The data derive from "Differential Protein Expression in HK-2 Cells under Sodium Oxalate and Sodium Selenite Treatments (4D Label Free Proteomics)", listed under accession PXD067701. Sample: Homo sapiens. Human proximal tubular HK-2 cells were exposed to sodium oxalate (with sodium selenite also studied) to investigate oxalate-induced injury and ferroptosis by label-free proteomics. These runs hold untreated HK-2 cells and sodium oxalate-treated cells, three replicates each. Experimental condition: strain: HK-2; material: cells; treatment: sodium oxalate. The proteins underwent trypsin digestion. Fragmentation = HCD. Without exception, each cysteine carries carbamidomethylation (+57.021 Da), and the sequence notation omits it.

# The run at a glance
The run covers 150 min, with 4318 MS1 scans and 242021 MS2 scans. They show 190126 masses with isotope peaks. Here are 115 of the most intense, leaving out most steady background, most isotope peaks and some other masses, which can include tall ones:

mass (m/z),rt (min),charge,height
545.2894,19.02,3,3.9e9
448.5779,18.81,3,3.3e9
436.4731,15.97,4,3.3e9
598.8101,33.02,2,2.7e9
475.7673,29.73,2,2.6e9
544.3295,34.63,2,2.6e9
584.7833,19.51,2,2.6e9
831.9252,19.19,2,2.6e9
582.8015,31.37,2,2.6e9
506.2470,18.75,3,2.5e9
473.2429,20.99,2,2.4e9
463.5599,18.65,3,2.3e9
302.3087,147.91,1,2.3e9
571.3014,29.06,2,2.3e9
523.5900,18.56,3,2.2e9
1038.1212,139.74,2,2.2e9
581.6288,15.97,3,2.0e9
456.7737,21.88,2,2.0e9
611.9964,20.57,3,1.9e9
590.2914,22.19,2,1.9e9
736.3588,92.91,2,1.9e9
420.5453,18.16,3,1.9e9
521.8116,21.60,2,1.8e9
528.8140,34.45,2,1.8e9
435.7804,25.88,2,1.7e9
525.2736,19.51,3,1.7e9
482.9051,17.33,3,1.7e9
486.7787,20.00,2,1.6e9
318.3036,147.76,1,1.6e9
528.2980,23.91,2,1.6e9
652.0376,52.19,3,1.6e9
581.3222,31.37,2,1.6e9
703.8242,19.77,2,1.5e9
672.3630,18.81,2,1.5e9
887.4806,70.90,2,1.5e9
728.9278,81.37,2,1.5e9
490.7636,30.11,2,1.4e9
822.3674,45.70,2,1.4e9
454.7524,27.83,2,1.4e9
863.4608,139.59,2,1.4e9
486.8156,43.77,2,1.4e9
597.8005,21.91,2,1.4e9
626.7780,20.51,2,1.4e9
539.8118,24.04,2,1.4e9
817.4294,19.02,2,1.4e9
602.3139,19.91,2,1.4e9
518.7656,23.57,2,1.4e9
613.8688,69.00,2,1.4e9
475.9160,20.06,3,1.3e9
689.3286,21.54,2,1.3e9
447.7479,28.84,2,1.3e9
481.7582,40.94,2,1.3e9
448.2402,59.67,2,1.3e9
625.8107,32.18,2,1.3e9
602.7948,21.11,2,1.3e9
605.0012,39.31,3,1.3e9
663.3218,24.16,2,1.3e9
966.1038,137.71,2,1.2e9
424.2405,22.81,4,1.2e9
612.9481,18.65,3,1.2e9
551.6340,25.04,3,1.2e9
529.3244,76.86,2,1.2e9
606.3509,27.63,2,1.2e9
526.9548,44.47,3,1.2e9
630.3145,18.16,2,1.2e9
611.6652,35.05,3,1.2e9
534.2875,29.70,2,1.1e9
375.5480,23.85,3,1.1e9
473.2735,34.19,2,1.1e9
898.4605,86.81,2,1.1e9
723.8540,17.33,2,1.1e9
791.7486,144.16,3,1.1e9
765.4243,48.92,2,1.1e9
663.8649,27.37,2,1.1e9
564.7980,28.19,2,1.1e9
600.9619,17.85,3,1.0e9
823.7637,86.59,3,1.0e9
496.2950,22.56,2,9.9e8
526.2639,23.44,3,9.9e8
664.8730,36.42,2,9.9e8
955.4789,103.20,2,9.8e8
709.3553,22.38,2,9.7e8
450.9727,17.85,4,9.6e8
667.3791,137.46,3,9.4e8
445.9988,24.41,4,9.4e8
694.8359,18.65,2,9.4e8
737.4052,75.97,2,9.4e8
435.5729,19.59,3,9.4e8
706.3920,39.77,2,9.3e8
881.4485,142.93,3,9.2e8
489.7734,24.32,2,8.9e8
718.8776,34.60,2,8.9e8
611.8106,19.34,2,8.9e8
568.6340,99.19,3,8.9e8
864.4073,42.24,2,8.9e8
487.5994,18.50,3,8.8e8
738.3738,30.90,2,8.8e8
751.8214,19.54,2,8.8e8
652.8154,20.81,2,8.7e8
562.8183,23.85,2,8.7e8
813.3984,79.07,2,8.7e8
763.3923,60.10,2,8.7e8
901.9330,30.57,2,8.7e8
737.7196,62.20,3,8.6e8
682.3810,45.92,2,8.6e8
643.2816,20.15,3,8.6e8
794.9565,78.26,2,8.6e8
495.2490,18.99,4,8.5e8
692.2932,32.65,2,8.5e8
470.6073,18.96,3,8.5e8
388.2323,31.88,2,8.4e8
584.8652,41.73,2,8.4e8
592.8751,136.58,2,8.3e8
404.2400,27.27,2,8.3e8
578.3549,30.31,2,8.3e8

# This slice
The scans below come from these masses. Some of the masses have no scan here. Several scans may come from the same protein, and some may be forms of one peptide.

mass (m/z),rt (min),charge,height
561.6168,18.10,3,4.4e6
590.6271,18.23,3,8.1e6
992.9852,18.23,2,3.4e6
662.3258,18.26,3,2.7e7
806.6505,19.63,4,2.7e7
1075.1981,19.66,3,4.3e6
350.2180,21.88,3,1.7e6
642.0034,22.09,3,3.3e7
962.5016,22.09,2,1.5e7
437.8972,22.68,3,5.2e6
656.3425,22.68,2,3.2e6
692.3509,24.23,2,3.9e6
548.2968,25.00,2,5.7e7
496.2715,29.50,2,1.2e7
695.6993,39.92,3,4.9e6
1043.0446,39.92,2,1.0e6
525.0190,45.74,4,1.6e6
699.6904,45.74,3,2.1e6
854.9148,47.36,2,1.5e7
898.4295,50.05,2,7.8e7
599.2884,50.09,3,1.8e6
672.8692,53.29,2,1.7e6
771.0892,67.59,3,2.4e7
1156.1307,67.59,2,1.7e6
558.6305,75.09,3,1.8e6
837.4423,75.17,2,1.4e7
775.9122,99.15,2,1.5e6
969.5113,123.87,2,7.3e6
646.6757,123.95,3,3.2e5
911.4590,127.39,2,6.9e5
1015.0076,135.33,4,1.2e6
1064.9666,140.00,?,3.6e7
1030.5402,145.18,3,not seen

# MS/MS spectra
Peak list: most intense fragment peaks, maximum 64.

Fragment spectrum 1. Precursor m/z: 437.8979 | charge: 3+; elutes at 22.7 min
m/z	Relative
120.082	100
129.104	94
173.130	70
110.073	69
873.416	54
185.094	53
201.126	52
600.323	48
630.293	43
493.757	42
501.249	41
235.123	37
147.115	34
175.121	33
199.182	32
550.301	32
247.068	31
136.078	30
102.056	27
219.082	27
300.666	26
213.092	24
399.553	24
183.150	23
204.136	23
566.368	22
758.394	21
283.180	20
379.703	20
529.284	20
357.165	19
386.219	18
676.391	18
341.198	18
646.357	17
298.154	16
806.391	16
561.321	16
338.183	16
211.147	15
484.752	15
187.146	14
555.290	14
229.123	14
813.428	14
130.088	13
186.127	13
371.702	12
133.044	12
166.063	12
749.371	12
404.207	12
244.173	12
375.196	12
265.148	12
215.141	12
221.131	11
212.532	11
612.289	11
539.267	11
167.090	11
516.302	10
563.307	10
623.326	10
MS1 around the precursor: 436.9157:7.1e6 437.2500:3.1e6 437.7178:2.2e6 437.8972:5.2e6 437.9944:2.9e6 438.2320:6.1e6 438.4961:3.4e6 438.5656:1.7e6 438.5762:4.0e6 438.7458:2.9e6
Ranked matches:
#1 DPLIDKEYYR (confidence 99%)
Interpreted peaks:
| m/z | ion |
|---|---|
| 102.056 | Imm-E |
| 136.078 | Imm-Y |
| 175.121 | y1 |
| 185.094 | a2 |
| 213.092 | b2 |
| 338.183 | y2 |
| 379.703 | y5++ |
| 399.553 | y9+++ |
| 484.752 | y7-H2O++ |
| 493.757 | y7++ |
| 501.249 | y3 |
| 550.301 | y8++ |
| 612.289 | y4-H2O |
| 630.293 | y4 |
| 758.394 | y5 |
| 873.416 | y6 |

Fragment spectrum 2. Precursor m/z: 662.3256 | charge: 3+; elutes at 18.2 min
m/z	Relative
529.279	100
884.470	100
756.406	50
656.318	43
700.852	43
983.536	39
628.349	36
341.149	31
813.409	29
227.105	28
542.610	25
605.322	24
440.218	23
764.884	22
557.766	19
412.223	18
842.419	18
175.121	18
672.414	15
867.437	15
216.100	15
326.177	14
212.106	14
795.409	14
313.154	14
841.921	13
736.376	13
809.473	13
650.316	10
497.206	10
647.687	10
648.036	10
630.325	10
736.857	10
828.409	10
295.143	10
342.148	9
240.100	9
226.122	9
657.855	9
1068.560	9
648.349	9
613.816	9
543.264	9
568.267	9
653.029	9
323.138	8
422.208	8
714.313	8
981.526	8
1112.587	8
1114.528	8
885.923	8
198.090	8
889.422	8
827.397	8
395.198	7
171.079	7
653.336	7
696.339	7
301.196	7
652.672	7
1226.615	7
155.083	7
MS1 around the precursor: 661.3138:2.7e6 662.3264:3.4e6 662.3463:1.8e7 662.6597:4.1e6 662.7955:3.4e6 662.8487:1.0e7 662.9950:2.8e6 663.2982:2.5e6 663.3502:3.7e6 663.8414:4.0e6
Ranked matches:
#1 QSSGPGASSGTSGDHGELVVR (confidence 99%)
Interpreted peaks:
| m/z | ion |
|---|---|
| 175.121 | y1 |
| 198.090 | b2-H2O |
| 212.106 | int. GPG |
| 216.100 | b2 |
| 226.122 | int. PGA |
| 313.154 | int. PGAS |
| 342.148 | b4-H2O |
| 497.206 | b6-NH3 |
| 613.816 | y12++ |
| 656.318 | parent-H2O+++ |
| 672.414 | y6 |
| 700.852 | y14++ |
| 736.376 | y15++ |
| 764.884 | y16++ |
| 809.473 | y7 |
| 813.409 | y17++ |
| 841.921 | y18++ |
| 842.419 | y18++ isotope |
| 981.526 | y9 |
| 1068.560 | y10 |
| 1226.615 | y12 |

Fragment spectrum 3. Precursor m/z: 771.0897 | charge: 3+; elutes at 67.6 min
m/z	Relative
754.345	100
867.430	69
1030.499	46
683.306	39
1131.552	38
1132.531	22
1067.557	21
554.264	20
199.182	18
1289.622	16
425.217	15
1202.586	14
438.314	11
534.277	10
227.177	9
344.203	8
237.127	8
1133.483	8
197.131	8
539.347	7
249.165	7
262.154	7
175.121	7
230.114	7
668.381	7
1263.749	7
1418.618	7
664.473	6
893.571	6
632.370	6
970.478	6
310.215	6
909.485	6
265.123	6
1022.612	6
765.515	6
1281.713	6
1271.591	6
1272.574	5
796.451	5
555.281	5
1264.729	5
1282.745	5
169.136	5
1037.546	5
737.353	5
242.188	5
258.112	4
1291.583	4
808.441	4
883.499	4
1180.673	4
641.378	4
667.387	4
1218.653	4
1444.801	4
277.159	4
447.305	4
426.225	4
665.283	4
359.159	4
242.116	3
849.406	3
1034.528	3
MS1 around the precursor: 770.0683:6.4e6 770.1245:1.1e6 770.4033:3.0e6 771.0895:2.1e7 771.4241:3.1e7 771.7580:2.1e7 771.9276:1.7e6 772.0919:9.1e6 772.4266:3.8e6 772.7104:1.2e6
Ranked matches:
#1 IIKPVLTQESATYIAEEYSR (confidence 99%)
Interpreted peaks:
| m/z | ion |
|---|---|
| 169.136 | b3-H2O++ |
| 175.121 | y1 |
| 197.131 | int. PV |
| 199.182 | a2 |
| 227.177 | b2 |
| 230.114 | int. TQ |
| 242.188 | int. IK |
| 258.112 | int. QE |
| 262.154 | y2 |
| 277.159 | int. YI |
| 310.215 | int. PVL |
| 359.159 | int. TQE |
| 425.217 | y3 |
| 438.314 | int. IKPV |
| 447.305 | b8++ |
| 554.264 | y4 |
| 632.370 | b12-H2O++ |
| 641.378 | b12++ |
| 664.473 | b6 |
| 665.283 | y5-H2O |
| 683.306 | y5 |
| 754.345 | y6 |
| 765.515 | b7 |
| 849.406 | y7-H2O |
| 867.430 | y7 |
| 893.571 | b8 |
| 970.478 | y17-NH3++ |
| 1022.612 | b9 |
| 1030.499 | y8 |
| 1034.528 | y18-NH3++ |
| 1131.552 | y9 |
| 1180.673 | b11 |
| 1202.586 | y10 |
| 1263.749 | b12-H2O |
| 1264.729 | b12-NH3 |
| 1271.591 | y11-H2O |
| 1272.574 | y11-NH3 |
| 1289.622 | y11 |
| 1418.618 | y12 |
| 1444.801 | b13 |

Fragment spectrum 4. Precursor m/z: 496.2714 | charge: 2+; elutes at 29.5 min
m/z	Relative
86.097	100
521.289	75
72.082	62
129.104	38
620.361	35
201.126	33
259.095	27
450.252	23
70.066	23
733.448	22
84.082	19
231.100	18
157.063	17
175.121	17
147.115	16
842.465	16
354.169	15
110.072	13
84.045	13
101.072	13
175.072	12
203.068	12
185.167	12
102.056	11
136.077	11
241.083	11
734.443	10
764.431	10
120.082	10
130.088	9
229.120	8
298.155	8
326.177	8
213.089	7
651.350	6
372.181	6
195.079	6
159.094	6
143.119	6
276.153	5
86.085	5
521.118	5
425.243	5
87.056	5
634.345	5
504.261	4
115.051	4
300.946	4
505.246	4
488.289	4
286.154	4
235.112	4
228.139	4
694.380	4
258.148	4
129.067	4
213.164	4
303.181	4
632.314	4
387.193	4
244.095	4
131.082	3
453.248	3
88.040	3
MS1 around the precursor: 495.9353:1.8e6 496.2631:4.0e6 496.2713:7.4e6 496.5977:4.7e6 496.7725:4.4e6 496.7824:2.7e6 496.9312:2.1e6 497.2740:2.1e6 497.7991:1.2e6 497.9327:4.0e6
Ranked matches:
#1 EELVAFQR (confidence 99%)
Interpreted peaks:
| m/z | ion |
|---|---|
| 72.082 | Imm-V |
| 84.045 | Imm-E-H2O |
| 86.097 | Imm-L/I |
| 101.072 | Imm-Q |
| 102.056 | a1 |
| 120.082 | Imm-F |
| 175.121 | y1 |
| 185.167 | int. LV-CO |
| 213.164 | int. LV |
| 231.100 | a2 |
| 241.083 | b2-H2O |
| 259.095 | b2 |
| 286.154 | y2-NH3 |
| 303.181 | y2 |
| 354.169 | b3-H2O |
| 372.181 | b3 |
| 450.252 | y3 |
| 504.261 | y4-NH3 |
| 521.289 | y4 |
| 620.361 | y5 |
| 733.448 | y6 |

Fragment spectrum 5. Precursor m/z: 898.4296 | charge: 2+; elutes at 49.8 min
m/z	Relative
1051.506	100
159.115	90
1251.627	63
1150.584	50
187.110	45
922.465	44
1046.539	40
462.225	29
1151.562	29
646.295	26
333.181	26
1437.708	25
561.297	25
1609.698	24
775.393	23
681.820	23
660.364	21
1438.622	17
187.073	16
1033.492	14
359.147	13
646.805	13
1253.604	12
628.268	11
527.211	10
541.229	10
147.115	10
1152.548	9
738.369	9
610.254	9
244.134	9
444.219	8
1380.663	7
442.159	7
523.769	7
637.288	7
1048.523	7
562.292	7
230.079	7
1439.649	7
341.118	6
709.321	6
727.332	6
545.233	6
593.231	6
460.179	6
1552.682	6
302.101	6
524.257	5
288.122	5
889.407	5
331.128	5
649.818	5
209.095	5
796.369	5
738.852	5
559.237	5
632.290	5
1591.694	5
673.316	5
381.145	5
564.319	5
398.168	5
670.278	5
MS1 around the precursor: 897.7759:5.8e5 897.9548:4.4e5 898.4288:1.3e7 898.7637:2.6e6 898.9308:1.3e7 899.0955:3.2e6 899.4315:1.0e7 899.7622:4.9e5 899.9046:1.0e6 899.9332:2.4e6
Ranked matches:
#1 SVGDGETVEFDVVEGEK (confidence 99%)
Interpreted peaks:
| m/z | ion |
|---|---|
| 147.115 | y1 |
| 159.115 | a2 |
| 187.073 | int. GE |
| 187.110 | b2 |
| 230.079 | int. GDG |
| 244.134 | b3 |
| 288.122 | int. GET |
| 302.101 | int. DGE |
| 333.181 | y3 |
| 398.168 | b5-H2O |
| 444.219 | y4-H2O |
| 462.225 | y4 |
| 527.211 | b6-H2O |
| 545.233 | b6 |
| 561.297 | y5 |
| 628.268 | b7-H2O |
| 660.364 | y6 |
| 727.332 | b8-H2O |
| 775.393 | y7 |
| 796.369 | y15-H2O++ |
| 922.465 | y8 |
| 1033.492 | y9-H2O |
| 1051.506 | y9 |
| 1150.584 | y10 |
| 1251.627 | y11 |
| 1380.663 | y12 |

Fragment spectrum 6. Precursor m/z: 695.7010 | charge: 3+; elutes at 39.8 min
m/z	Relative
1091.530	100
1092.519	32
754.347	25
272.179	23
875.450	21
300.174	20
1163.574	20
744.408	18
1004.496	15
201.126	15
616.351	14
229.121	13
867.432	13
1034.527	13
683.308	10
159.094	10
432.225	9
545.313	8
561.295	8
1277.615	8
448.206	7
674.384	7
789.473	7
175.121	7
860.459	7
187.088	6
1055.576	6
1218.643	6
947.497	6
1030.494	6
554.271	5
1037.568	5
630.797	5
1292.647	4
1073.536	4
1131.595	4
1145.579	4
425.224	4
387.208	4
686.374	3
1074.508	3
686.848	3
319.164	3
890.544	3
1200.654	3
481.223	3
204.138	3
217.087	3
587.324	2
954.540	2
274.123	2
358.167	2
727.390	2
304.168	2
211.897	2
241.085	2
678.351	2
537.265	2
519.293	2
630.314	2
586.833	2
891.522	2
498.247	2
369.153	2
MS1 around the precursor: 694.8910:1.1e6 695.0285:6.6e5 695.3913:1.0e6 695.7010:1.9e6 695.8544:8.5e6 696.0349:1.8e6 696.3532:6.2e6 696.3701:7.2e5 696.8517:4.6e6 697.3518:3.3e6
Relative to scan 3, this peptide measures about 226.17 Da lighter. Shared peaks include scan 3's y1, y3, y4, y5, y6, y7 and y8. Shifted by that mass: that scan's b13 to 1218.643 (b11 here).
Ranked matches:
#1 KPVLTQESATYIAEEYSR (confidence 90%)
Interpreted peaks:
| m/z | ion |
|---|---|
| 175.121 | y1 |
| 425.224 | y3 |
| 519.293 | b10-H2O++ |
| 554.271 | y4 |
| 683.308 | y5 |
| 754.347 | y6 |
| 867.432 | y7 |
| 954.540 | b9 |
| 1030.494 | y8 |
| 1037.568 | b10-H2O |
| 1055.576 | b10 |
| 1200.654 | b11-H2O |
| 1218.643 | b11 |

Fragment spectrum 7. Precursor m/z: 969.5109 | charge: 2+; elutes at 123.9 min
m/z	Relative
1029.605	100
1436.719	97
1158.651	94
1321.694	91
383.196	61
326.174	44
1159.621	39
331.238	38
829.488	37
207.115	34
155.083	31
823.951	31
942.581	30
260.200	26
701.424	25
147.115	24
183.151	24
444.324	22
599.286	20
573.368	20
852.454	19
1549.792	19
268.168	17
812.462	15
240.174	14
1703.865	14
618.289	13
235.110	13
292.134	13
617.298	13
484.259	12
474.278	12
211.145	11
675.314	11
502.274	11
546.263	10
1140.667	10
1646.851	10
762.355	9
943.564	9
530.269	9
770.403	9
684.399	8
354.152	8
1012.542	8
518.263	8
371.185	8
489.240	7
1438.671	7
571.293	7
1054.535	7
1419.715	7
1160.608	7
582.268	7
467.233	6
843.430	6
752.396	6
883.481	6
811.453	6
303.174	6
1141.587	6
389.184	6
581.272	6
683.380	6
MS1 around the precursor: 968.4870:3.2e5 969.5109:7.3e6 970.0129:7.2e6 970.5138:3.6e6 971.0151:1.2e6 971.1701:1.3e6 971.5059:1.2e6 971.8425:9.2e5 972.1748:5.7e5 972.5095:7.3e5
Ranked matches:
#1 SFGPLDYESLQQELALK (confidence 99%)
Interpreted peaks:
| m/z | ion |
|---|---|
| 147.115 | y1 |
| 155.083 | int. GP |
| 183.151 | int. PL-CO |
| 207.115 | a2 |
| 211.145 | int. PL |
| 235.110 | b2 |
| 260.200 | y2 |
| 268.168 | int. GPL |
| 292.134 | b3 |
| 326.174 | int. PLD |
| 331.238 | y3 |
| 383.196 | int. GPLD |
| 389.184 | b4 |
| 444.324 | y4 |
| 474.278 | a5 |
| 484.259 | b5-H2O |
| 489.240 | int. PLDY |
| 502.274 | b5 |
| 573.368 | y5 |
| 599.286 | b6-H2O |
| 617.298 | b6 |
| 684.399 | y6-NH3 |
| 701.424 | y6 |
| 762.355 | b7-H2O |
| 812.462 | y7-NH3 |
| 823.951 | y14++ |
| 829.488 | y7 |
| 852.454 | y15++ |
| 942.581 | y8 |
| 1029.605 | y9 |
| 1158.651 | y10 |
| 1321.694 | y11 |
| 1419.715 | y12-NH3 |
| 1436.719 | y12 |
| 1646.851 | y14 |

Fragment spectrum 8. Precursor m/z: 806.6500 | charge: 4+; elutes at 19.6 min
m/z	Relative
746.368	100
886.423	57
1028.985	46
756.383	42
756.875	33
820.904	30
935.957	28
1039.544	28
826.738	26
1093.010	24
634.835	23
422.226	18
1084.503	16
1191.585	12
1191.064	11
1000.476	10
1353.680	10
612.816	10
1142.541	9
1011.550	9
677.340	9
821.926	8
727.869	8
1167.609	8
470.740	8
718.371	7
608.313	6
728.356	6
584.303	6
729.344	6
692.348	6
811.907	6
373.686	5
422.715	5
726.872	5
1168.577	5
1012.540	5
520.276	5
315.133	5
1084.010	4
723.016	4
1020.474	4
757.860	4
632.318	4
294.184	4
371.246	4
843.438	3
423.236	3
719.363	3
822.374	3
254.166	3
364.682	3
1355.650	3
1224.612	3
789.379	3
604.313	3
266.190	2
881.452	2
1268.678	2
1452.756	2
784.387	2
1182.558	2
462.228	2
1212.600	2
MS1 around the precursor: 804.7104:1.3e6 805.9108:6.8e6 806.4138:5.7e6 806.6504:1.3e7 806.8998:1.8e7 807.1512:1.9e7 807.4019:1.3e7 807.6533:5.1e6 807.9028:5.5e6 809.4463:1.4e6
Ranked matches:
#1 RPQYSNPPVQGEVMEGADNQGAGEQGRPVR (confidence 99%)
Interpreted peaks:
| m/z | ion |
|---|---|
| 254.166 | b2 |
| 294.184 | int. PPV |
| 315.133 | int. QGE |
| 364.682 | b6-H2O++ |
| 371.246 | y3 |
| 373.686 | b6++ |
| 462.228 | b8-NH3++ |
| 470.740 | b8++ |
| 520.276 | b9++ |
| 584.303 | b10++ |
| 604.313 | b11-NH3++ |
| 608.313 | int. PPVQGE |
| 612.816 | b11++ |
| 632.318 | b5 |
| 634.835 | y12++ |
| 677.340 | b12++ |
| 692.348 | y13++ |
| 718.371 | b13-NH3++ |
| 719.363 | y14-NH3++ |
| 726.872 | b13++ |
| 727.869 | y14++ |
| 728.356 | b6-H2O |
| 729.344 | b6-NH3 |
| 746.368 | b6 |
| 756.383 | y15++ |
| 811.907 | y16-H2O++ |
| 820.904 | y16++ |
| 826.738 | y24+++ |
| 881.452 | y8-NH3 |
| 886.423 | y17++ |
| 935.957 | y18++ |
| 1000.476 | y19++ |
| 1011.550 | a9 |
| 1020.474 | y20-NH3++ |
| 1028.985 | y20++ |
| 1039.544 | b9 |
| 1084.010 | y21-H2O++ |
| 1084.503 | y21-NH3++ |
| 1093.010 | y21++ |
| 1142.541 | y22++ |
| 1167.609 | b10 |
| 1182.558 | y23-NH3++ |
| 1191.064 | y23++ |
| 1224.612 | b11 |
| 1268.678 | y12 |
| 1353.680 | b12 |
| 1452.756 | b13 |

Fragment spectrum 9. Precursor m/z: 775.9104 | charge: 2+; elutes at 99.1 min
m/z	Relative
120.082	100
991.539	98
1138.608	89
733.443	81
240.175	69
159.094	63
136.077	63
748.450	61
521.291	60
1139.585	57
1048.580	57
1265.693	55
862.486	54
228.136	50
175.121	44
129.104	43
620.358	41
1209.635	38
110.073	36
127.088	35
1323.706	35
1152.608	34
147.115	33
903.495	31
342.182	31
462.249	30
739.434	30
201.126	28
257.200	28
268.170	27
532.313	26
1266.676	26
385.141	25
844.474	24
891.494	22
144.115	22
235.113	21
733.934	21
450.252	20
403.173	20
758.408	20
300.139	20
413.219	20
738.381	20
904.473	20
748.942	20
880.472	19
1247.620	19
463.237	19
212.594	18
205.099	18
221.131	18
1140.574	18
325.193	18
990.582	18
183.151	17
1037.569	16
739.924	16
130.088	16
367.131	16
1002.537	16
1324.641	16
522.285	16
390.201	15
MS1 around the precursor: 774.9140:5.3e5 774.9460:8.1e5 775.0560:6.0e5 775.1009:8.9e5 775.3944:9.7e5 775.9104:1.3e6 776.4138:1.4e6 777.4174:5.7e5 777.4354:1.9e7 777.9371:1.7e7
Relative to scan 4, this peptide measures about 559.28 Da heavier. Recurring here: scan 4's y1, y3, y4, y5 and y6.
Ranked matches:
#1 LNNAFEELVAFQR (confidence 99%)
Interpreted peaks:
| m/z | ion |
|---|---|
| 120.082 | Imm-F |
| 175.121 | y1 |
| 228.136 | b2 |
| 342.182 | b3 |
| 413.219 | b4 |
| 450.252 | y3 |
| 521.291 | y4 |
| 620.358 | y5 |
| 733.443 | y6 |
| 844.474 | y7-H2O |
| 862.486 | y7 |
| 991.539 | y8 |
| 1138.608 | y9 |
| 1209.635 | y10 |
| 1323.706 | y11 |

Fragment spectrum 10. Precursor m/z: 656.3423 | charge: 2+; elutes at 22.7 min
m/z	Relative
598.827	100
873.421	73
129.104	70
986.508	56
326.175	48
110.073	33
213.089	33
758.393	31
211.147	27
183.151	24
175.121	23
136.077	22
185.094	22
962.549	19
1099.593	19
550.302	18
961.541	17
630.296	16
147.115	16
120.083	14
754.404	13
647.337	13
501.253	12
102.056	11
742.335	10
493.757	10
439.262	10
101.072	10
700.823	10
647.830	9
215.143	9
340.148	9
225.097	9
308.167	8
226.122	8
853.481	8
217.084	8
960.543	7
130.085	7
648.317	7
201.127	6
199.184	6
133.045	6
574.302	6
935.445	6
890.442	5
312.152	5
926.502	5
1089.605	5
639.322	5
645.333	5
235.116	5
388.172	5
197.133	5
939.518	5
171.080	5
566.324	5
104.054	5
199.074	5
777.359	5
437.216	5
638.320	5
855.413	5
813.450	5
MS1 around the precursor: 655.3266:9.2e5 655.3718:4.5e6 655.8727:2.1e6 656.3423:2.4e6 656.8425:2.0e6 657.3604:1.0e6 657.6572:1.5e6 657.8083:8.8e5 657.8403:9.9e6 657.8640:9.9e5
The same neutral mass as scan 1, at another charge and at about the same time. Shared peaks include that scan's b2, y1, y3, y4, y5, y6, y7++ and y8++.
Ranked matches:
#1 DPLIDKEYYR (confidence 99%)
Interpreted peaks:
| m/z | ion |
|---|---|
| 102.056 | Imm-E |
| 136.077 | Imm-Y |
| 175.121 | y1 |
| 183.151 | int. PL-CO |
| 185.094 | a2 |
| 211.147 | int. PL |
| 213.089 | b2 |
| 308.167 | b3-H2O |
| 326.175 | b3 |
| 437.216 | y6++ |
| 439.262 | b4 |
| 493.757 | y7++ |
| 501.253 | y3 |
| 550.302 | y8++ |
| 598.827 | y9++ |
| 630.296 | y4 |
| 647.337 | parent-H2O++ |
| 647.830 | parent-NH3++ |
| 758.393 | y5 |
| 855.413 | y6-H2O |
| 873.421 | y6 |
| 986.508 | y7 |
| 1099.593 | y8 |

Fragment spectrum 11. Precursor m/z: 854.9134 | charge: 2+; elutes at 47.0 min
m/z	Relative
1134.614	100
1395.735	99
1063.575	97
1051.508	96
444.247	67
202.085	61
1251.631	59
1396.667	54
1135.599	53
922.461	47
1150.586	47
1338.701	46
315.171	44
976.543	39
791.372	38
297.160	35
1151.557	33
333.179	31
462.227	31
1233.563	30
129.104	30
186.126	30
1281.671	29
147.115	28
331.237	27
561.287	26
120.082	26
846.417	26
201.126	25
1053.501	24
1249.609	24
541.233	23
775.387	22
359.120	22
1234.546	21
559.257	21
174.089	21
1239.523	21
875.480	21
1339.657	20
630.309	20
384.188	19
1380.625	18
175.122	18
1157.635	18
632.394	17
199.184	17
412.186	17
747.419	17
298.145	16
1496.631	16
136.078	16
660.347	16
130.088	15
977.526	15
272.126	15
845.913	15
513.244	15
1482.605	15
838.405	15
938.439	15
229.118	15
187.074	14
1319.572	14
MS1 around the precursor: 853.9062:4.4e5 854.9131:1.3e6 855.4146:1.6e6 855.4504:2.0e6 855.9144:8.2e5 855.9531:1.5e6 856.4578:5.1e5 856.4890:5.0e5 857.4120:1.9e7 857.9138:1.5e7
Against scan 5, the neutral mass is about 87.03 Da lighter. The peaks in common include that scan's y3, y4, y5, y7, y8, y9, y10 and y11.
Ranked matches:
#1 VGDGETVEFDVVEGEK (confidence 99%)
Interpreted peaks:
| m/z | ion |
|---|---|
| 120.082 | Imm-F |
| 129.104 | a2 |
| 130.088 | y1-NH3 |
| 147.115 | y1 |
| 272.126 | b3 |
| 315.171 | y3-H2O |
| 333.179 | y3 |
| 359.120 | int. GDGE |
| 462.227 | y4 |
| 541.233 | b6-H2O |
| 561.287 | y5 |
| 660.347 | y6 |
| 775.387 | y7 |
| 845.913 | parent-H2O++ |
| 846.417 | parent-H2O++ isotope |
| 922.461 | y8 |
| 1051.508 | y9 |
| 1150.586 | y10 |
| 1251.631 | y11 |
| 1380.625 | y12 |

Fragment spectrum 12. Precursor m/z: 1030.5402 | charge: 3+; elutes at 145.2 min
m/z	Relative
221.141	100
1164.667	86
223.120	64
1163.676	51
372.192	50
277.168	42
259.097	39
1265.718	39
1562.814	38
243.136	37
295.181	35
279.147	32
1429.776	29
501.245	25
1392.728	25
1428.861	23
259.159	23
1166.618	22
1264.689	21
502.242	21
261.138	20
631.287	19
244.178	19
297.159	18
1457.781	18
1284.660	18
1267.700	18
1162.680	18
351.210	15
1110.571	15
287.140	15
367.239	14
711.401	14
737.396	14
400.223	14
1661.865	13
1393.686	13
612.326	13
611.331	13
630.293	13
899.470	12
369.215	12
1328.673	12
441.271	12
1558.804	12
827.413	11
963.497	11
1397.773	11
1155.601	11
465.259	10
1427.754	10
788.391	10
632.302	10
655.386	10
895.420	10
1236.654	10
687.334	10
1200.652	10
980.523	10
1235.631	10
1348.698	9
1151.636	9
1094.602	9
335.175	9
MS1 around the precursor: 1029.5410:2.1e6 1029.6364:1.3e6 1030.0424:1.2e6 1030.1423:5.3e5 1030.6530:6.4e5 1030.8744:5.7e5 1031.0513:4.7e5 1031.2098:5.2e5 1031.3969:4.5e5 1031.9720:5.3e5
Ranked matches:
#1 NPFQEAIVFVVGGGNYIEYQNLVDYIK (confidence 60%)
#2 something unlisted (confidence 40%)
Interpreted peaks:
| m/z | ion |
|---|---|
| 261.138 | y4-NH3++ |
| 899.470 | b8 |
| 1155.601 | y9 |
| 1284.660 | y10 |

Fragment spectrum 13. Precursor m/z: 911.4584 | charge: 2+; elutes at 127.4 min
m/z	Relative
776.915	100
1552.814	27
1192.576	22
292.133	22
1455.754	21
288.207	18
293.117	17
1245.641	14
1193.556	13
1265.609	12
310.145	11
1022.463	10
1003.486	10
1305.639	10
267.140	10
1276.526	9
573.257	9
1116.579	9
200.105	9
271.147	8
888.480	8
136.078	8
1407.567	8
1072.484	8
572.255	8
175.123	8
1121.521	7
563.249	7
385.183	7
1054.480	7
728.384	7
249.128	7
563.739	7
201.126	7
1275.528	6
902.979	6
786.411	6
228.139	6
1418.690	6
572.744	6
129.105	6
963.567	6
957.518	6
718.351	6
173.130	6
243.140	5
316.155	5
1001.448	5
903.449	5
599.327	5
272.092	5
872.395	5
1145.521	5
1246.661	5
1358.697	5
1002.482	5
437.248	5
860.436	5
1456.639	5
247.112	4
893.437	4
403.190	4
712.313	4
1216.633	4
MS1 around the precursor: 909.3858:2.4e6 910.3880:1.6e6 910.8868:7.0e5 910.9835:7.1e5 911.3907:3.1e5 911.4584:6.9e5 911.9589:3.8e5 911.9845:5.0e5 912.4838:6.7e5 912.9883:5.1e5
Ranked matches:
#1 TVDLQDAEEAVELVQY (confidence 85%)
#2 something unlisted (confidence 15%)
Interpreted peaks:
| m/z | ion |
|---|---|
| 136.078 | Imm-Y |
| 173.130 | a2 |
| 201.126 | b2 |
| 292.133 | y2-H2O |
| 293.117 | y2-NH3 |
| 310.145 | y2 |
| 316.155 | b3 |
| 872.395 | b8 |
| 1001.448 | b9 |
| 1054.480 | b10-H2O |
| 1072.484 | b10 |
| 1265.609 | y11 |

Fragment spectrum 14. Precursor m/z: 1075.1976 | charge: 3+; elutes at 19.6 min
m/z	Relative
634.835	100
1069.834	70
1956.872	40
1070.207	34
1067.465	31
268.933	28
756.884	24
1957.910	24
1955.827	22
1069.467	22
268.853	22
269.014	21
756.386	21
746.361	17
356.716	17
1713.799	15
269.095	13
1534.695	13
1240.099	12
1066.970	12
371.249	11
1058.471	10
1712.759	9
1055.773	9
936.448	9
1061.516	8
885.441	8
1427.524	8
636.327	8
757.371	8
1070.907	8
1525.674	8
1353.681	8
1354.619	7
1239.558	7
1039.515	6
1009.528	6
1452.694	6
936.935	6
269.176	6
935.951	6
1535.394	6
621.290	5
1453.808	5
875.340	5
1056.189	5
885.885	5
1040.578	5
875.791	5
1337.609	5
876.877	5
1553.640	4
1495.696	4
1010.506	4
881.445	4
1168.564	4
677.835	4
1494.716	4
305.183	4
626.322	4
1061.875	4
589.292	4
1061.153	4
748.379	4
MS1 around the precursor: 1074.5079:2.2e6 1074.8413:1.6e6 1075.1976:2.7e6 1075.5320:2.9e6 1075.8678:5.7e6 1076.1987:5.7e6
The same neutral mass as scan 8, at another charge and at about the same time. The peaks in common include scan 8's b6, b12, y3, y12++, y15++ and y18++.
Ranked matches:
#1 RPQYSNPPVQGEVMEGADNQGAGEQGRPVR (confidence 60%)
#2 something unlisted (confidence 40%)
Interpreted peaks:
| m/z | ion |
|---|---|
| 356.716 | y6++ |
| 371.249 | y3 |
| 626.322 | y12-NH3++ |
| 634.835 | y12++ |
| 746.361 | b6 |
| 756.386 | y15++ |
| 756.884 | y15++ isotope |
| 881.445 | y8-NH3 |
| 935.951 | y18++ |
| 936.448 | y18++ isotope |
| 1009.528 | y10-NH3 |
| 1039.515 | b9 |
| 1353.681 | b12 |
| 1452.694 | b13 |
| 1494.716 | y15-NH3 |

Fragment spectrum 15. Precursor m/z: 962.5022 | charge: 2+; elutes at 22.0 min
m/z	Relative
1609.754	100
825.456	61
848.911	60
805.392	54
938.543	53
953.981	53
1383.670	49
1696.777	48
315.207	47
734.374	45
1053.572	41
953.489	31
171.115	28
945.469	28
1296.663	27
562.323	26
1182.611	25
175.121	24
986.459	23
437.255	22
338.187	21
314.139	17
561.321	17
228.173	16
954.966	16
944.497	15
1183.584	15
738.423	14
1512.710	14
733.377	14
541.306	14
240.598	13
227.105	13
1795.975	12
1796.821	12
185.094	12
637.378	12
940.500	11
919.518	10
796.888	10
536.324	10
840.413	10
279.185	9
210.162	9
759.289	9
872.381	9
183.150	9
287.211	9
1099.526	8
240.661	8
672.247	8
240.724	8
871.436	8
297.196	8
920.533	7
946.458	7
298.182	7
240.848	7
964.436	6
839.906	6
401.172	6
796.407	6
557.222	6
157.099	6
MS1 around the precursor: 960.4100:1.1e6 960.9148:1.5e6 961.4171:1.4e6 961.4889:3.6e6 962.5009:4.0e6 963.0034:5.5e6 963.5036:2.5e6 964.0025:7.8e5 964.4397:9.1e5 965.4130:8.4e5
Ranked matches:
#1 KVSPESNEDISTTVVYR (confidence 99%)
Interpreted peaks:
| m/z | ion |
|---|---|
| 157.099 | int. SP-CO |
| 175.121 | y1 |
| 185.094 | int. SP |
| 210.162 | b2-H2O |
| 227.105 | int. PE |
| 228.173 | b2 |
| 287.211 | a3 |
| 297.196 | b3-H2O |
| 298.182 | b3-NH3 |
| 314.139 | int. SPE |
| 315.207 | b3 |
| 338.187 | y2 |
| 401.172 | int. SPES |
| 437.255 | y3 |
| 536.324 | y4 |
| 541.306 | b5 |
| 557.222 | int. PESNE |
| 637.378 | y5 |
| 738.423 | y6 |
| 796.407 | y14-H2O++ |
| 796.888 | y14-NH3++ |
| 805.392 | y14++ |
| 825.456 | y7 |
| 839.906 | y15-H2O++ |
| 840.413 | y15-NH3++ |
| 848.911 | y15++ |
| 871.436 | b8 |
| 920.533 | y8-H2O |
| 938.543 | y8 |
| 953.489 | parent-H2O++ |
| 953.981 | parent-NH3++ |
| 986.459 | b9 |
| 1053.572 | y9 |
| 1099.526 | b10 |
| 1182.611 | y10 |
| 1296.663 | y11 |
| 1383.670 | y12 |
| 1512.710 | y13 |

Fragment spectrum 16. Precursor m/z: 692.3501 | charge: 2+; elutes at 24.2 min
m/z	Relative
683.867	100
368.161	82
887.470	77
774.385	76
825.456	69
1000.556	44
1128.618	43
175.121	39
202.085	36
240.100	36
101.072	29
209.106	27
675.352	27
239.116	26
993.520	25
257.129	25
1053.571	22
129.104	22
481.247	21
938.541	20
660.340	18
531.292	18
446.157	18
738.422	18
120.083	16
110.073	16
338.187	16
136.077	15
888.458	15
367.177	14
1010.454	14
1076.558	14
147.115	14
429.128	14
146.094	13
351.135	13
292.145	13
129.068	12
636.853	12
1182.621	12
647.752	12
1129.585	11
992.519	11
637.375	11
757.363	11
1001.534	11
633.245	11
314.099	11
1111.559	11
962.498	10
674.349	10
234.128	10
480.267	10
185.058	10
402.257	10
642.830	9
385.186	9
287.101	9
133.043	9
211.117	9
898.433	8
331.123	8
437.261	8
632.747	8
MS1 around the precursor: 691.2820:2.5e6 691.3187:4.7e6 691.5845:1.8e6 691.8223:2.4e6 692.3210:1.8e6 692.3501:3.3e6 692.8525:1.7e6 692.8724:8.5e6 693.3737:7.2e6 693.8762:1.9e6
Compared with scan 15, the neutral mass is about 540.30 Da lighter. Recurring here: that scan's y2, y3, y5, y6, y7, y8, y9 and y10. Shifted by that mass: that scan's b9 to 446.157 (b4 here).
Ranked matches:
#1 SNEDISTTVVYR (confidence 99%)
Interpreted peaks:
| m/z | ion |
|---|---|
| 136.077 | Imm-Y |
| 175.121 | y1 |
| 185.058 | b2-NH3 |
| 202.085 | b2 |
| 314.099 | b3-NH3 |
| 338.187 | y2 |
| 429.128 | b4-NH3 |
| 437.261 | y3 |
| 446.157 | b4 |
| 637.375 | y5 |
| 738.422 | y6 |
| 825.456 | y7 |
| 938.541 | y8 |
| 1053.571 | y9 |
| 1182.621 | y10 |

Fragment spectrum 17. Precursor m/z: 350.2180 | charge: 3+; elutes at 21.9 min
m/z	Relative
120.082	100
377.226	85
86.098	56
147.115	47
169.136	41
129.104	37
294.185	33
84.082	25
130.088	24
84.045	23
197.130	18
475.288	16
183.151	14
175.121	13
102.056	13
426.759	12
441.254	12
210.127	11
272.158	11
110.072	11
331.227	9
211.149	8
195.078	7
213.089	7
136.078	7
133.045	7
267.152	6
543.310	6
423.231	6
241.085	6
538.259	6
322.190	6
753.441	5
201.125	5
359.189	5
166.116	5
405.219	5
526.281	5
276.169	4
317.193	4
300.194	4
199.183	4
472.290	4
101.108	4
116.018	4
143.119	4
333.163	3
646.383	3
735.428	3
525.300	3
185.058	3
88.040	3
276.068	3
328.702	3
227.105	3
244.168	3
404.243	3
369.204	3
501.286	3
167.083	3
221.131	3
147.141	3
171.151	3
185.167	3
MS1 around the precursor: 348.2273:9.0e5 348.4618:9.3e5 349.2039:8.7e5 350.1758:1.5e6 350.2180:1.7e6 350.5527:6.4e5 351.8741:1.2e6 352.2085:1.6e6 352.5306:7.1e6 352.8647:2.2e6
Ranked matches:
#1 VPVPLPDRR (confidence 99%)
Interpreted peaks:
| m/z | ion |
|---|---|
| 86.098 | Imm-L/I |
| 88.040 | Imm-D |
| 166.116 | y2++ |
| 169.136 | a2 |
| 175.121 | y1 |
| 197.130 | b2 |
| 272.158 | y4++ |
| 294.185 | int. PVP |
| 317.193 | y8+++ |
| 328.702 | y5++ |
| 331.227 | y2 |
| 377.226 | y6++ |
| 423.231 | int. PLPD |
| 426.759 | y7++ |
| 475.288 | y8++ |
| 525.300 | y4-H2O |
| 526.281 | y4-NH3 |
| 543.310 | y4 |
| 735.428 | y6-H2O |
| 753.441 | y6 |

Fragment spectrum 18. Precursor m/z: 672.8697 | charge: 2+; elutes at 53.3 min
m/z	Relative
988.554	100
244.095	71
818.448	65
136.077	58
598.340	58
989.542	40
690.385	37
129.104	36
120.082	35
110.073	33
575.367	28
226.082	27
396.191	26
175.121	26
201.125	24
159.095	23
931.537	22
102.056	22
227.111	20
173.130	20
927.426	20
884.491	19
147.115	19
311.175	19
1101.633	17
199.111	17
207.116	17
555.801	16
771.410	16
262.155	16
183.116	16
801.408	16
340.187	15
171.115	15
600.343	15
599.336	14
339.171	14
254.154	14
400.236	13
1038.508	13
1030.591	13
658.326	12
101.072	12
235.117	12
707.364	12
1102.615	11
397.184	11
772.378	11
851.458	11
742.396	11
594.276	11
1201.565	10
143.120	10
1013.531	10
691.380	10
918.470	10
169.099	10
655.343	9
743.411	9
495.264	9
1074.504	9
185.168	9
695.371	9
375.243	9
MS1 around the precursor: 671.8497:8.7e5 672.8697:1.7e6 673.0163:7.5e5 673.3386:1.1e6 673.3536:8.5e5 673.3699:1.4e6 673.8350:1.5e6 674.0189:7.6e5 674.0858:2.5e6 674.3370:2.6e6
Ranked matches:
#1 ENIGLQDSLLSR (confidence 99%)
Interpreted peaks:
| m/z | ion |
|---|---|
| 101.072 | Imm-Q |
| 102.056 | a1 |
| 175.121 | y1 |
| 226.082 | b2-H2O |
| 244.095 | b2 |
| 262.155 | y2 |
| 339.171 | b3-H2O |
| 375.243 | y3 |
| 396.191 | b4-H2O |
| 397.184 | b4-NH3 |
| 575.367 | y5 |
| 599.336 | y11-H2O++ |
| 655.343 | b6 |
| 690.385 | y6 |
| 801.408 | y7-NH3 |
| 818.448 | y7 |
| 931.537 | y8 |
| 988.554 | y9 |
| 1101.633 | y10 |

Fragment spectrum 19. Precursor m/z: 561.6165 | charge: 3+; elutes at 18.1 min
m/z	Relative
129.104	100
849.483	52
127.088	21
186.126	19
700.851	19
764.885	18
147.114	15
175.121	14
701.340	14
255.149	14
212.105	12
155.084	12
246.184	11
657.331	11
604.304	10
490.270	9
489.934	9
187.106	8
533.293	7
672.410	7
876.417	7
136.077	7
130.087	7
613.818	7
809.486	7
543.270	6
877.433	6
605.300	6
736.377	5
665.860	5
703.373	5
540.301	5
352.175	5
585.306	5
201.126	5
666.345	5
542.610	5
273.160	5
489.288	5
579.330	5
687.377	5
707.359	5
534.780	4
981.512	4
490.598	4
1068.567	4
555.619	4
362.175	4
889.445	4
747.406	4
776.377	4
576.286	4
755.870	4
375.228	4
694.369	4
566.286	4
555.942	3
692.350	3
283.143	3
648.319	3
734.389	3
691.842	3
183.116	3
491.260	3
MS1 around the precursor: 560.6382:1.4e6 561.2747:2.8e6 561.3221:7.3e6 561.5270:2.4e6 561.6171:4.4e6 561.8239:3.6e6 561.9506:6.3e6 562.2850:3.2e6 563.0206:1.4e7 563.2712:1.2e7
Against scan 2, the neutral mass is about 302.13 Da lighter. The peaks in common include scan 2's y1, y6, y9, y12++, y14++ and y16++. Moved by the same mass, divided by the ion's charge: scan 2's y15++ to 585.306 (y11++ here).
Ranked matches:
#1 GPGASSGTSGDHGELVVR (confidence 99%)
Interpreted peaks:
| m/z | ion |
|---|---|
| 127.088 | a2 |
| 155.084 | b2 |
| 175.121 | y1 |
| 212.105 | b3 |
| 255.149 | a4 |
| 283.143 | b4 |
| 491.260 | y9++ |
| 534.780 | y10++ |
| 542.610 | y17+++ |
| 555.942 | parent-NH3+++ |
| 585.306 | y11++ |
| 605.300 | y12-NH3++ |
| 613.818 | y12++ |
| 648.319 | y13-H2O++ |
| 657.331 | y13++ |
| 672.410 | y6 |
| 691.842 | y14-H2O++ |
| 692.350 | y14-H2O++ isotope |
| 700.851 | y14++ |
| 755.870 | y16-H2O++ |
| 764.885 | y16++ |
| 981.512 | y9 |

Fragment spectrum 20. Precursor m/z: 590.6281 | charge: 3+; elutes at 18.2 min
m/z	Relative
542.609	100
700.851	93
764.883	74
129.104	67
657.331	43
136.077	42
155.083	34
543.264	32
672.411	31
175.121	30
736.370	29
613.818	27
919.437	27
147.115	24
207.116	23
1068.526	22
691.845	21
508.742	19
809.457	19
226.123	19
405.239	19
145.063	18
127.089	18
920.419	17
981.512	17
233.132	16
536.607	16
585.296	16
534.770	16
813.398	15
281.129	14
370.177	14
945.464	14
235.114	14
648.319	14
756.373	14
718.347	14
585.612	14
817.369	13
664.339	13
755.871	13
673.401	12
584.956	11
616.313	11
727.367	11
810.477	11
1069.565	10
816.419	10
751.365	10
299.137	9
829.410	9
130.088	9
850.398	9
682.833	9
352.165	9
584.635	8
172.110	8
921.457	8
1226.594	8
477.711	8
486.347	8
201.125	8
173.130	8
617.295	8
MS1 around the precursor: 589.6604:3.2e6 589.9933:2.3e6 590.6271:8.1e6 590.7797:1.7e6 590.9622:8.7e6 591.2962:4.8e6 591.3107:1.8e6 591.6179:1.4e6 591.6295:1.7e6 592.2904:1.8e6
Against scan 19, this peptide measures about 87.03 Da heavier. Recurring here: scan 19's y9, y10++, y11++, y12++, y13++, y14++, y16++ and y17+++. Moved by the same mass: that scan's b3 to 299.137 (b4 here), b4 to 370.177 (b5 here).
Ranked matches:
#1 SGPGASSGTSGDHGELVVR (confidence 99%)
Interpreted peaks:
| m/z | ion |
|---|---|
| 127.089 | int. GP-CO |
| 145.063 | b2 |
| 155.083 | int. GP |
| 175.121 | y1 |
| 226.123 | int. PGA |
| 281.129 | b4-H2O |
| 299.137 | b4 |
| 352.165 | b5-H2O |
| 370.177 | b5 |
| 405.239 | y7++ |
| 486.347 | y4 |
| 534.770 | y10++ |
| 542.609 | y17+++ |
| 584.956 | parent-NH3+++ |
| 585.296 | y11++ |
| 613.818 | y12++ |
| 648.319 | y13-H2O++ |
| 657.331 | y13++ |
| 672.411 | y6 |
| 691.845 | y14-H2O++ |
| 700.851 | y14++ |
| 727.367 | y15-H2O++ |
| 736.370 | y15++ |
| 755.871 | y16-H2O++ |
| 756.373 | y16-NH3++ |
| 764.883 | y16++ |
| 809.457 | y7 |
| 813.398 | y17++ |
| 981.512 | y9 |
| 1068.526 | y10 |
| 1226.594 | y12 |

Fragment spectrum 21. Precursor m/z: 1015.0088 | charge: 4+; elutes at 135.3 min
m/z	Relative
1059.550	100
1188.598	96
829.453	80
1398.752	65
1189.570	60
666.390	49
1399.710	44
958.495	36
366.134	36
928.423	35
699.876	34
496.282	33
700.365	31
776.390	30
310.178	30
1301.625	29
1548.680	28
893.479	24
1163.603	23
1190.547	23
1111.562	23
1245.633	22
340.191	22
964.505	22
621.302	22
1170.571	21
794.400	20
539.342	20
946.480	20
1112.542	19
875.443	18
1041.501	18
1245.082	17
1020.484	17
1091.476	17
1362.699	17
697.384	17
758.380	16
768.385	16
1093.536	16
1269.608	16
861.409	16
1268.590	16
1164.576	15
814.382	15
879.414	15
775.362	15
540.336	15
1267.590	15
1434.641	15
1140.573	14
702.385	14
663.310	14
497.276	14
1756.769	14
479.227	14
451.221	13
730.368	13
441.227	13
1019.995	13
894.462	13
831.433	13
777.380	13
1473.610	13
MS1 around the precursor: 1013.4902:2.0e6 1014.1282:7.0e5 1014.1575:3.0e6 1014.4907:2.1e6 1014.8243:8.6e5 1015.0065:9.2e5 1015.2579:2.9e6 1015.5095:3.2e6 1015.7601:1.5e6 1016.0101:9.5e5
Ranked matches:
#1 YSDLTTLVAFPSSSVYPTKDEENNPLETEYGLSVYK (confidence 90%)
Interpreted peaks:
| m/z | ion |
|---|---|
| 310.178 | y2 |
| 340.191 | int. PLE |
| 366.134 | b3 |
| 451.221 | a4 |
| 479.227 | b4 |
| 496.282 | y4 |
| 663.310 | b6-H2O |
| 666.390 | y6 |
| 699.876 | y12++ |
| 776.390 | b7-H2O |
| 794.400 | b7 |
| 829.453 | y7 |
| 875.443 | b8-H2O |
| 893.479 | b8 |
| 946.480 | b9-H2O |
| 958.495 | y8 |
| 964.505 | b9 |
| 1059.550 | y9 |
| 1111.562 | b10 |
| 1170.571 | y10-H2O |
| 1188.598 | y10 |
| 1245.082 | y21++ |
| 1398.752 | y12 |

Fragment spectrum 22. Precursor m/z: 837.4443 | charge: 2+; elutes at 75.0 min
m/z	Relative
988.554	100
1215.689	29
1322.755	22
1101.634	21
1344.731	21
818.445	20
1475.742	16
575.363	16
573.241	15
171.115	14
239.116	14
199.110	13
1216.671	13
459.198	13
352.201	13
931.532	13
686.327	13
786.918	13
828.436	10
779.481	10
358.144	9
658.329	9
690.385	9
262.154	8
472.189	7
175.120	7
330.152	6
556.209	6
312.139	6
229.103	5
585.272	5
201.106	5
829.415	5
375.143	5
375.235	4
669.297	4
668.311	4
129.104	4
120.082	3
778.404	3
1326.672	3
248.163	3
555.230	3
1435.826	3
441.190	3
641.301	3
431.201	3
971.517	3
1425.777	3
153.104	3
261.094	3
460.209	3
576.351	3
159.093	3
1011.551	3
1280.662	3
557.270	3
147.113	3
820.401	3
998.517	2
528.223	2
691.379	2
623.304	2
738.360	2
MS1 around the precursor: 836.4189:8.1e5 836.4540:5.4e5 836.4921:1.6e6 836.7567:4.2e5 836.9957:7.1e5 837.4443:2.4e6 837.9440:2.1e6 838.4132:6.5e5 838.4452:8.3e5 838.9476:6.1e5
Relative to scan 18, the neutral mass is about 329.15 Da heavier. Recurring here: scan 18's y2, y3, y5, y6, y7, y8, y9 and y10. Moved by the same mass: scan 18's b2 to 573.241 (b5 here).
Ranked matches:
#1 TPMENIGLQDSLLSR (confidence 99%)
Interpreted peaks:
| m/z | ion |
|---|---|
| 171.115 | a2 |
| 175.120 | y1 |
| 199.110 | b2 |
| 229.103 | int. PM |
| 261.094 | int. ME |
| 262.154 | y2 |
| 312.139 | b3-H2O |
| 330.152 | b3 |
| 375.235 | y3 |
| 431.201 | a4 |
| 441.190 | b4-H2O |
| 459.198 | b4 |
| 472.189 | int. PMEN |
| 555.230 | b5-H2O |
| 556.209 | b5-NH3 |
| 573.241 | b5 |
| 575.363 | y5 |
| 658.329 | a6 |
| 668.311 | b6-H2O |
| 669.297 | b6-NH3 |
| 686.327 | b6 |
| 690.385 | y6 |
| 778.404 | y14-NH3++ |
| 786.918 | y14++ |
| 818.445 | y7 |
| 828.436 | parent-H2O++ |
| 931.532 | y8 |
| 971.517 | y9-NH3 |
| 988.554 | y9 |
| 1101.634 | y10 |
| 1215.689 | y11 |
| 1344.731 | y12 |

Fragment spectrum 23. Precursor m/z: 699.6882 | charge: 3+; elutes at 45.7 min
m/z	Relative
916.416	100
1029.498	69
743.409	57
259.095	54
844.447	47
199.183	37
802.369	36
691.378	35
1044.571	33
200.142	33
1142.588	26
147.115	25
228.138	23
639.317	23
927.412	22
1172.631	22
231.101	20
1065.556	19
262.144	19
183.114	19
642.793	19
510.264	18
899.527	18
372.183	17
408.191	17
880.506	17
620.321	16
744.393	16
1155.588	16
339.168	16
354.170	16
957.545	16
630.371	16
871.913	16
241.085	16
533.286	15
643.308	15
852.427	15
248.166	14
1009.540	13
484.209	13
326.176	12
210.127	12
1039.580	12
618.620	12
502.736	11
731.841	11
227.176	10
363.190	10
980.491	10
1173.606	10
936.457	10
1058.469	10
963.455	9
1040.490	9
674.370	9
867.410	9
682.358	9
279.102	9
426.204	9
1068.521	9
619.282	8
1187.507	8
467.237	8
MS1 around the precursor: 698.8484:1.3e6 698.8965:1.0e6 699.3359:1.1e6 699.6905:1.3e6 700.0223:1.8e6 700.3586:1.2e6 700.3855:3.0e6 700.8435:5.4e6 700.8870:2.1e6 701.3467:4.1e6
Ranked matches:
#1 IIQHEMDHLQGCLFIDK (confidence 99%)
Interpreted peaks:
| m/z | ion |
|---|---|
| 147.115 | y1 |
| 199.183 | a2 |
| 227.176 | b2 |
| 262.144 | y2 |
| 502.736 | b8++ |
| 643.308 | b11-NH3++ |
| 731.841 | b12++ |
| 852.427 | y7 |
| 867.410 | b7 |
| 871.913 | y14++ |
| 927.412 | y15-NH3++ |
| 963.455 | y8-NH3 |
| 980.491 | y8 |

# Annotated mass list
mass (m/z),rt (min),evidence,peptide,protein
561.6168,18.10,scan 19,GPGASSGTSGDHGELVVR,EEF1D
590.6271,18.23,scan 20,SGPGASSGTSGDHGELVVR,EEF1D
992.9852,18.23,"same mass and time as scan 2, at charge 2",QSSGPGASSGTSGDHGELVVR,a variant or close relative of EEF1D
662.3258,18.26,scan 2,QSSGPGASSGTSGDHGELVVR,a variant or close relative of EEF1D
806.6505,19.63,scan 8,RPQYSNPPVQGEVMEGADNQGAGEQGRPVR,YBX1
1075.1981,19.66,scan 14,RPQYSNPPVQGEVMEGADNQGAGEQGRPVR (uncertain),"YBX1, if the peptide is right"
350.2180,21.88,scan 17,VPVPLPDRR,MRPS7
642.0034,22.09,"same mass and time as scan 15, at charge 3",KVSPESNEDISTTVVYR,GLS
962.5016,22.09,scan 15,KVSPESNEDISTTVVYR,GLS
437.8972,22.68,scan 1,DPLIDKEYYR,MRPS7
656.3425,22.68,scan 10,DPLIDKEYYR,MRPS7
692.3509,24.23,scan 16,SNEDISTTVVYR,GLS
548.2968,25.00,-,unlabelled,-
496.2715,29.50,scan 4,EELVAFQR,MCM3
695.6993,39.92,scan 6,KPVLTQESATYIAEEYSR,MCM3
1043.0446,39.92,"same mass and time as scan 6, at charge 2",KPVLTQESATYIAEEYSR,MCM3
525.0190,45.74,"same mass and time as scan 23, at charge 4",IIQHEMDHLQGCLFIDK,PDF
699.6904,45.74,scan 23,IIQHEMDHLQGCLFIDK,PDF
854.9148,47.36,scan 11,VGDGETVEFDVVEGEK,YBX1 (or a close relative)
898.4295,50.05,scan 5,SVGDGETVEFDVVEGEK,YBX1 (or a close relative)
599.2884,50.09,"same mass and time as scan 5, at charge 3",SVGDGETVEFDVVEGEK,YBX1 (or a close relative)
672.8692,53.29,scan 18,ENIGLQDSLLSR,MCM3
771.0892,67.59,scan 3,IIKPVLTQESATYIAEEYSR,MCM3
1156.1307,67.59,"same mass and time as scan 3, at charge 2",IIKPVLTQESATYIAEEYSR,MCM3
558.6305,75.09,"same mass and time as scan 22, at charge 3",TPMENIGLQDSLLSR,MCM3
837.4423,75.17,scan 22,TPMENIGLQDSLLSR,MCM3
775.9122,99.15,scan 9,LNNAFEELVAFQR,MCM3
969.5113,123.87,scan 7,SFGPLDYESLQQELALK,GLS
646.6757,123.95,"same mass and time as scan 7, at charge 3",SFGPLDYESLQQELALK,GLS
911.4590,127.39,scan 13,TVDLQDAEEAVELVQY,MCM3
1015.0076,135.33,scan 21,YSDLTTLVAFPSSSVYPTKDEENNPLETEYGLSVYK,MCM3
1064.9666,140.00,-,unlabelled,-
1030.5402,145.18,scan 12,NPFQEAIVFVVGGGNYIEYQNLVDYIK (uncertain),"SCFD1, if the peptide is right"

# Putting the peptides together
- Scans 1, 10 and 17: 2 peptides of Small ribosomal subunit protein uS7m (MRPS7, Q9Y2R9). These scans cover residues 43-52 and 170-178 of its 242 residues.
- Scans 2, 19 and 20: 3 peptides of Elongation factor 1-delta (EEF1D, P29692) or of its close relatives.
- Scans 3, 4, 6, 9, 13, 18, 21 and 22: 8 peptides of DNA replication licensing factor MCM3 (MCM3, P25205). These scans cover residues 66-78, 159-194, 464-478, 577-596 and 636-651 of its 808 residues.
- Scans 5, 8 and 11: 3 peptides of Y-box-binding protein 1 (YBX1, P67809). These scans cover residues 102-118 and 205-234 of its 324 residues. 2 of the peptides could also come from a close relative. Scan 14 may belong here too.
- Scans 7, 15 and 16: 3 peptides of Isoform 3 of Glutaminase kidney isoform, mitochondrial (GLS, O94925-3). These scans cover residues 552-568 and 574-590 of its 598 residues.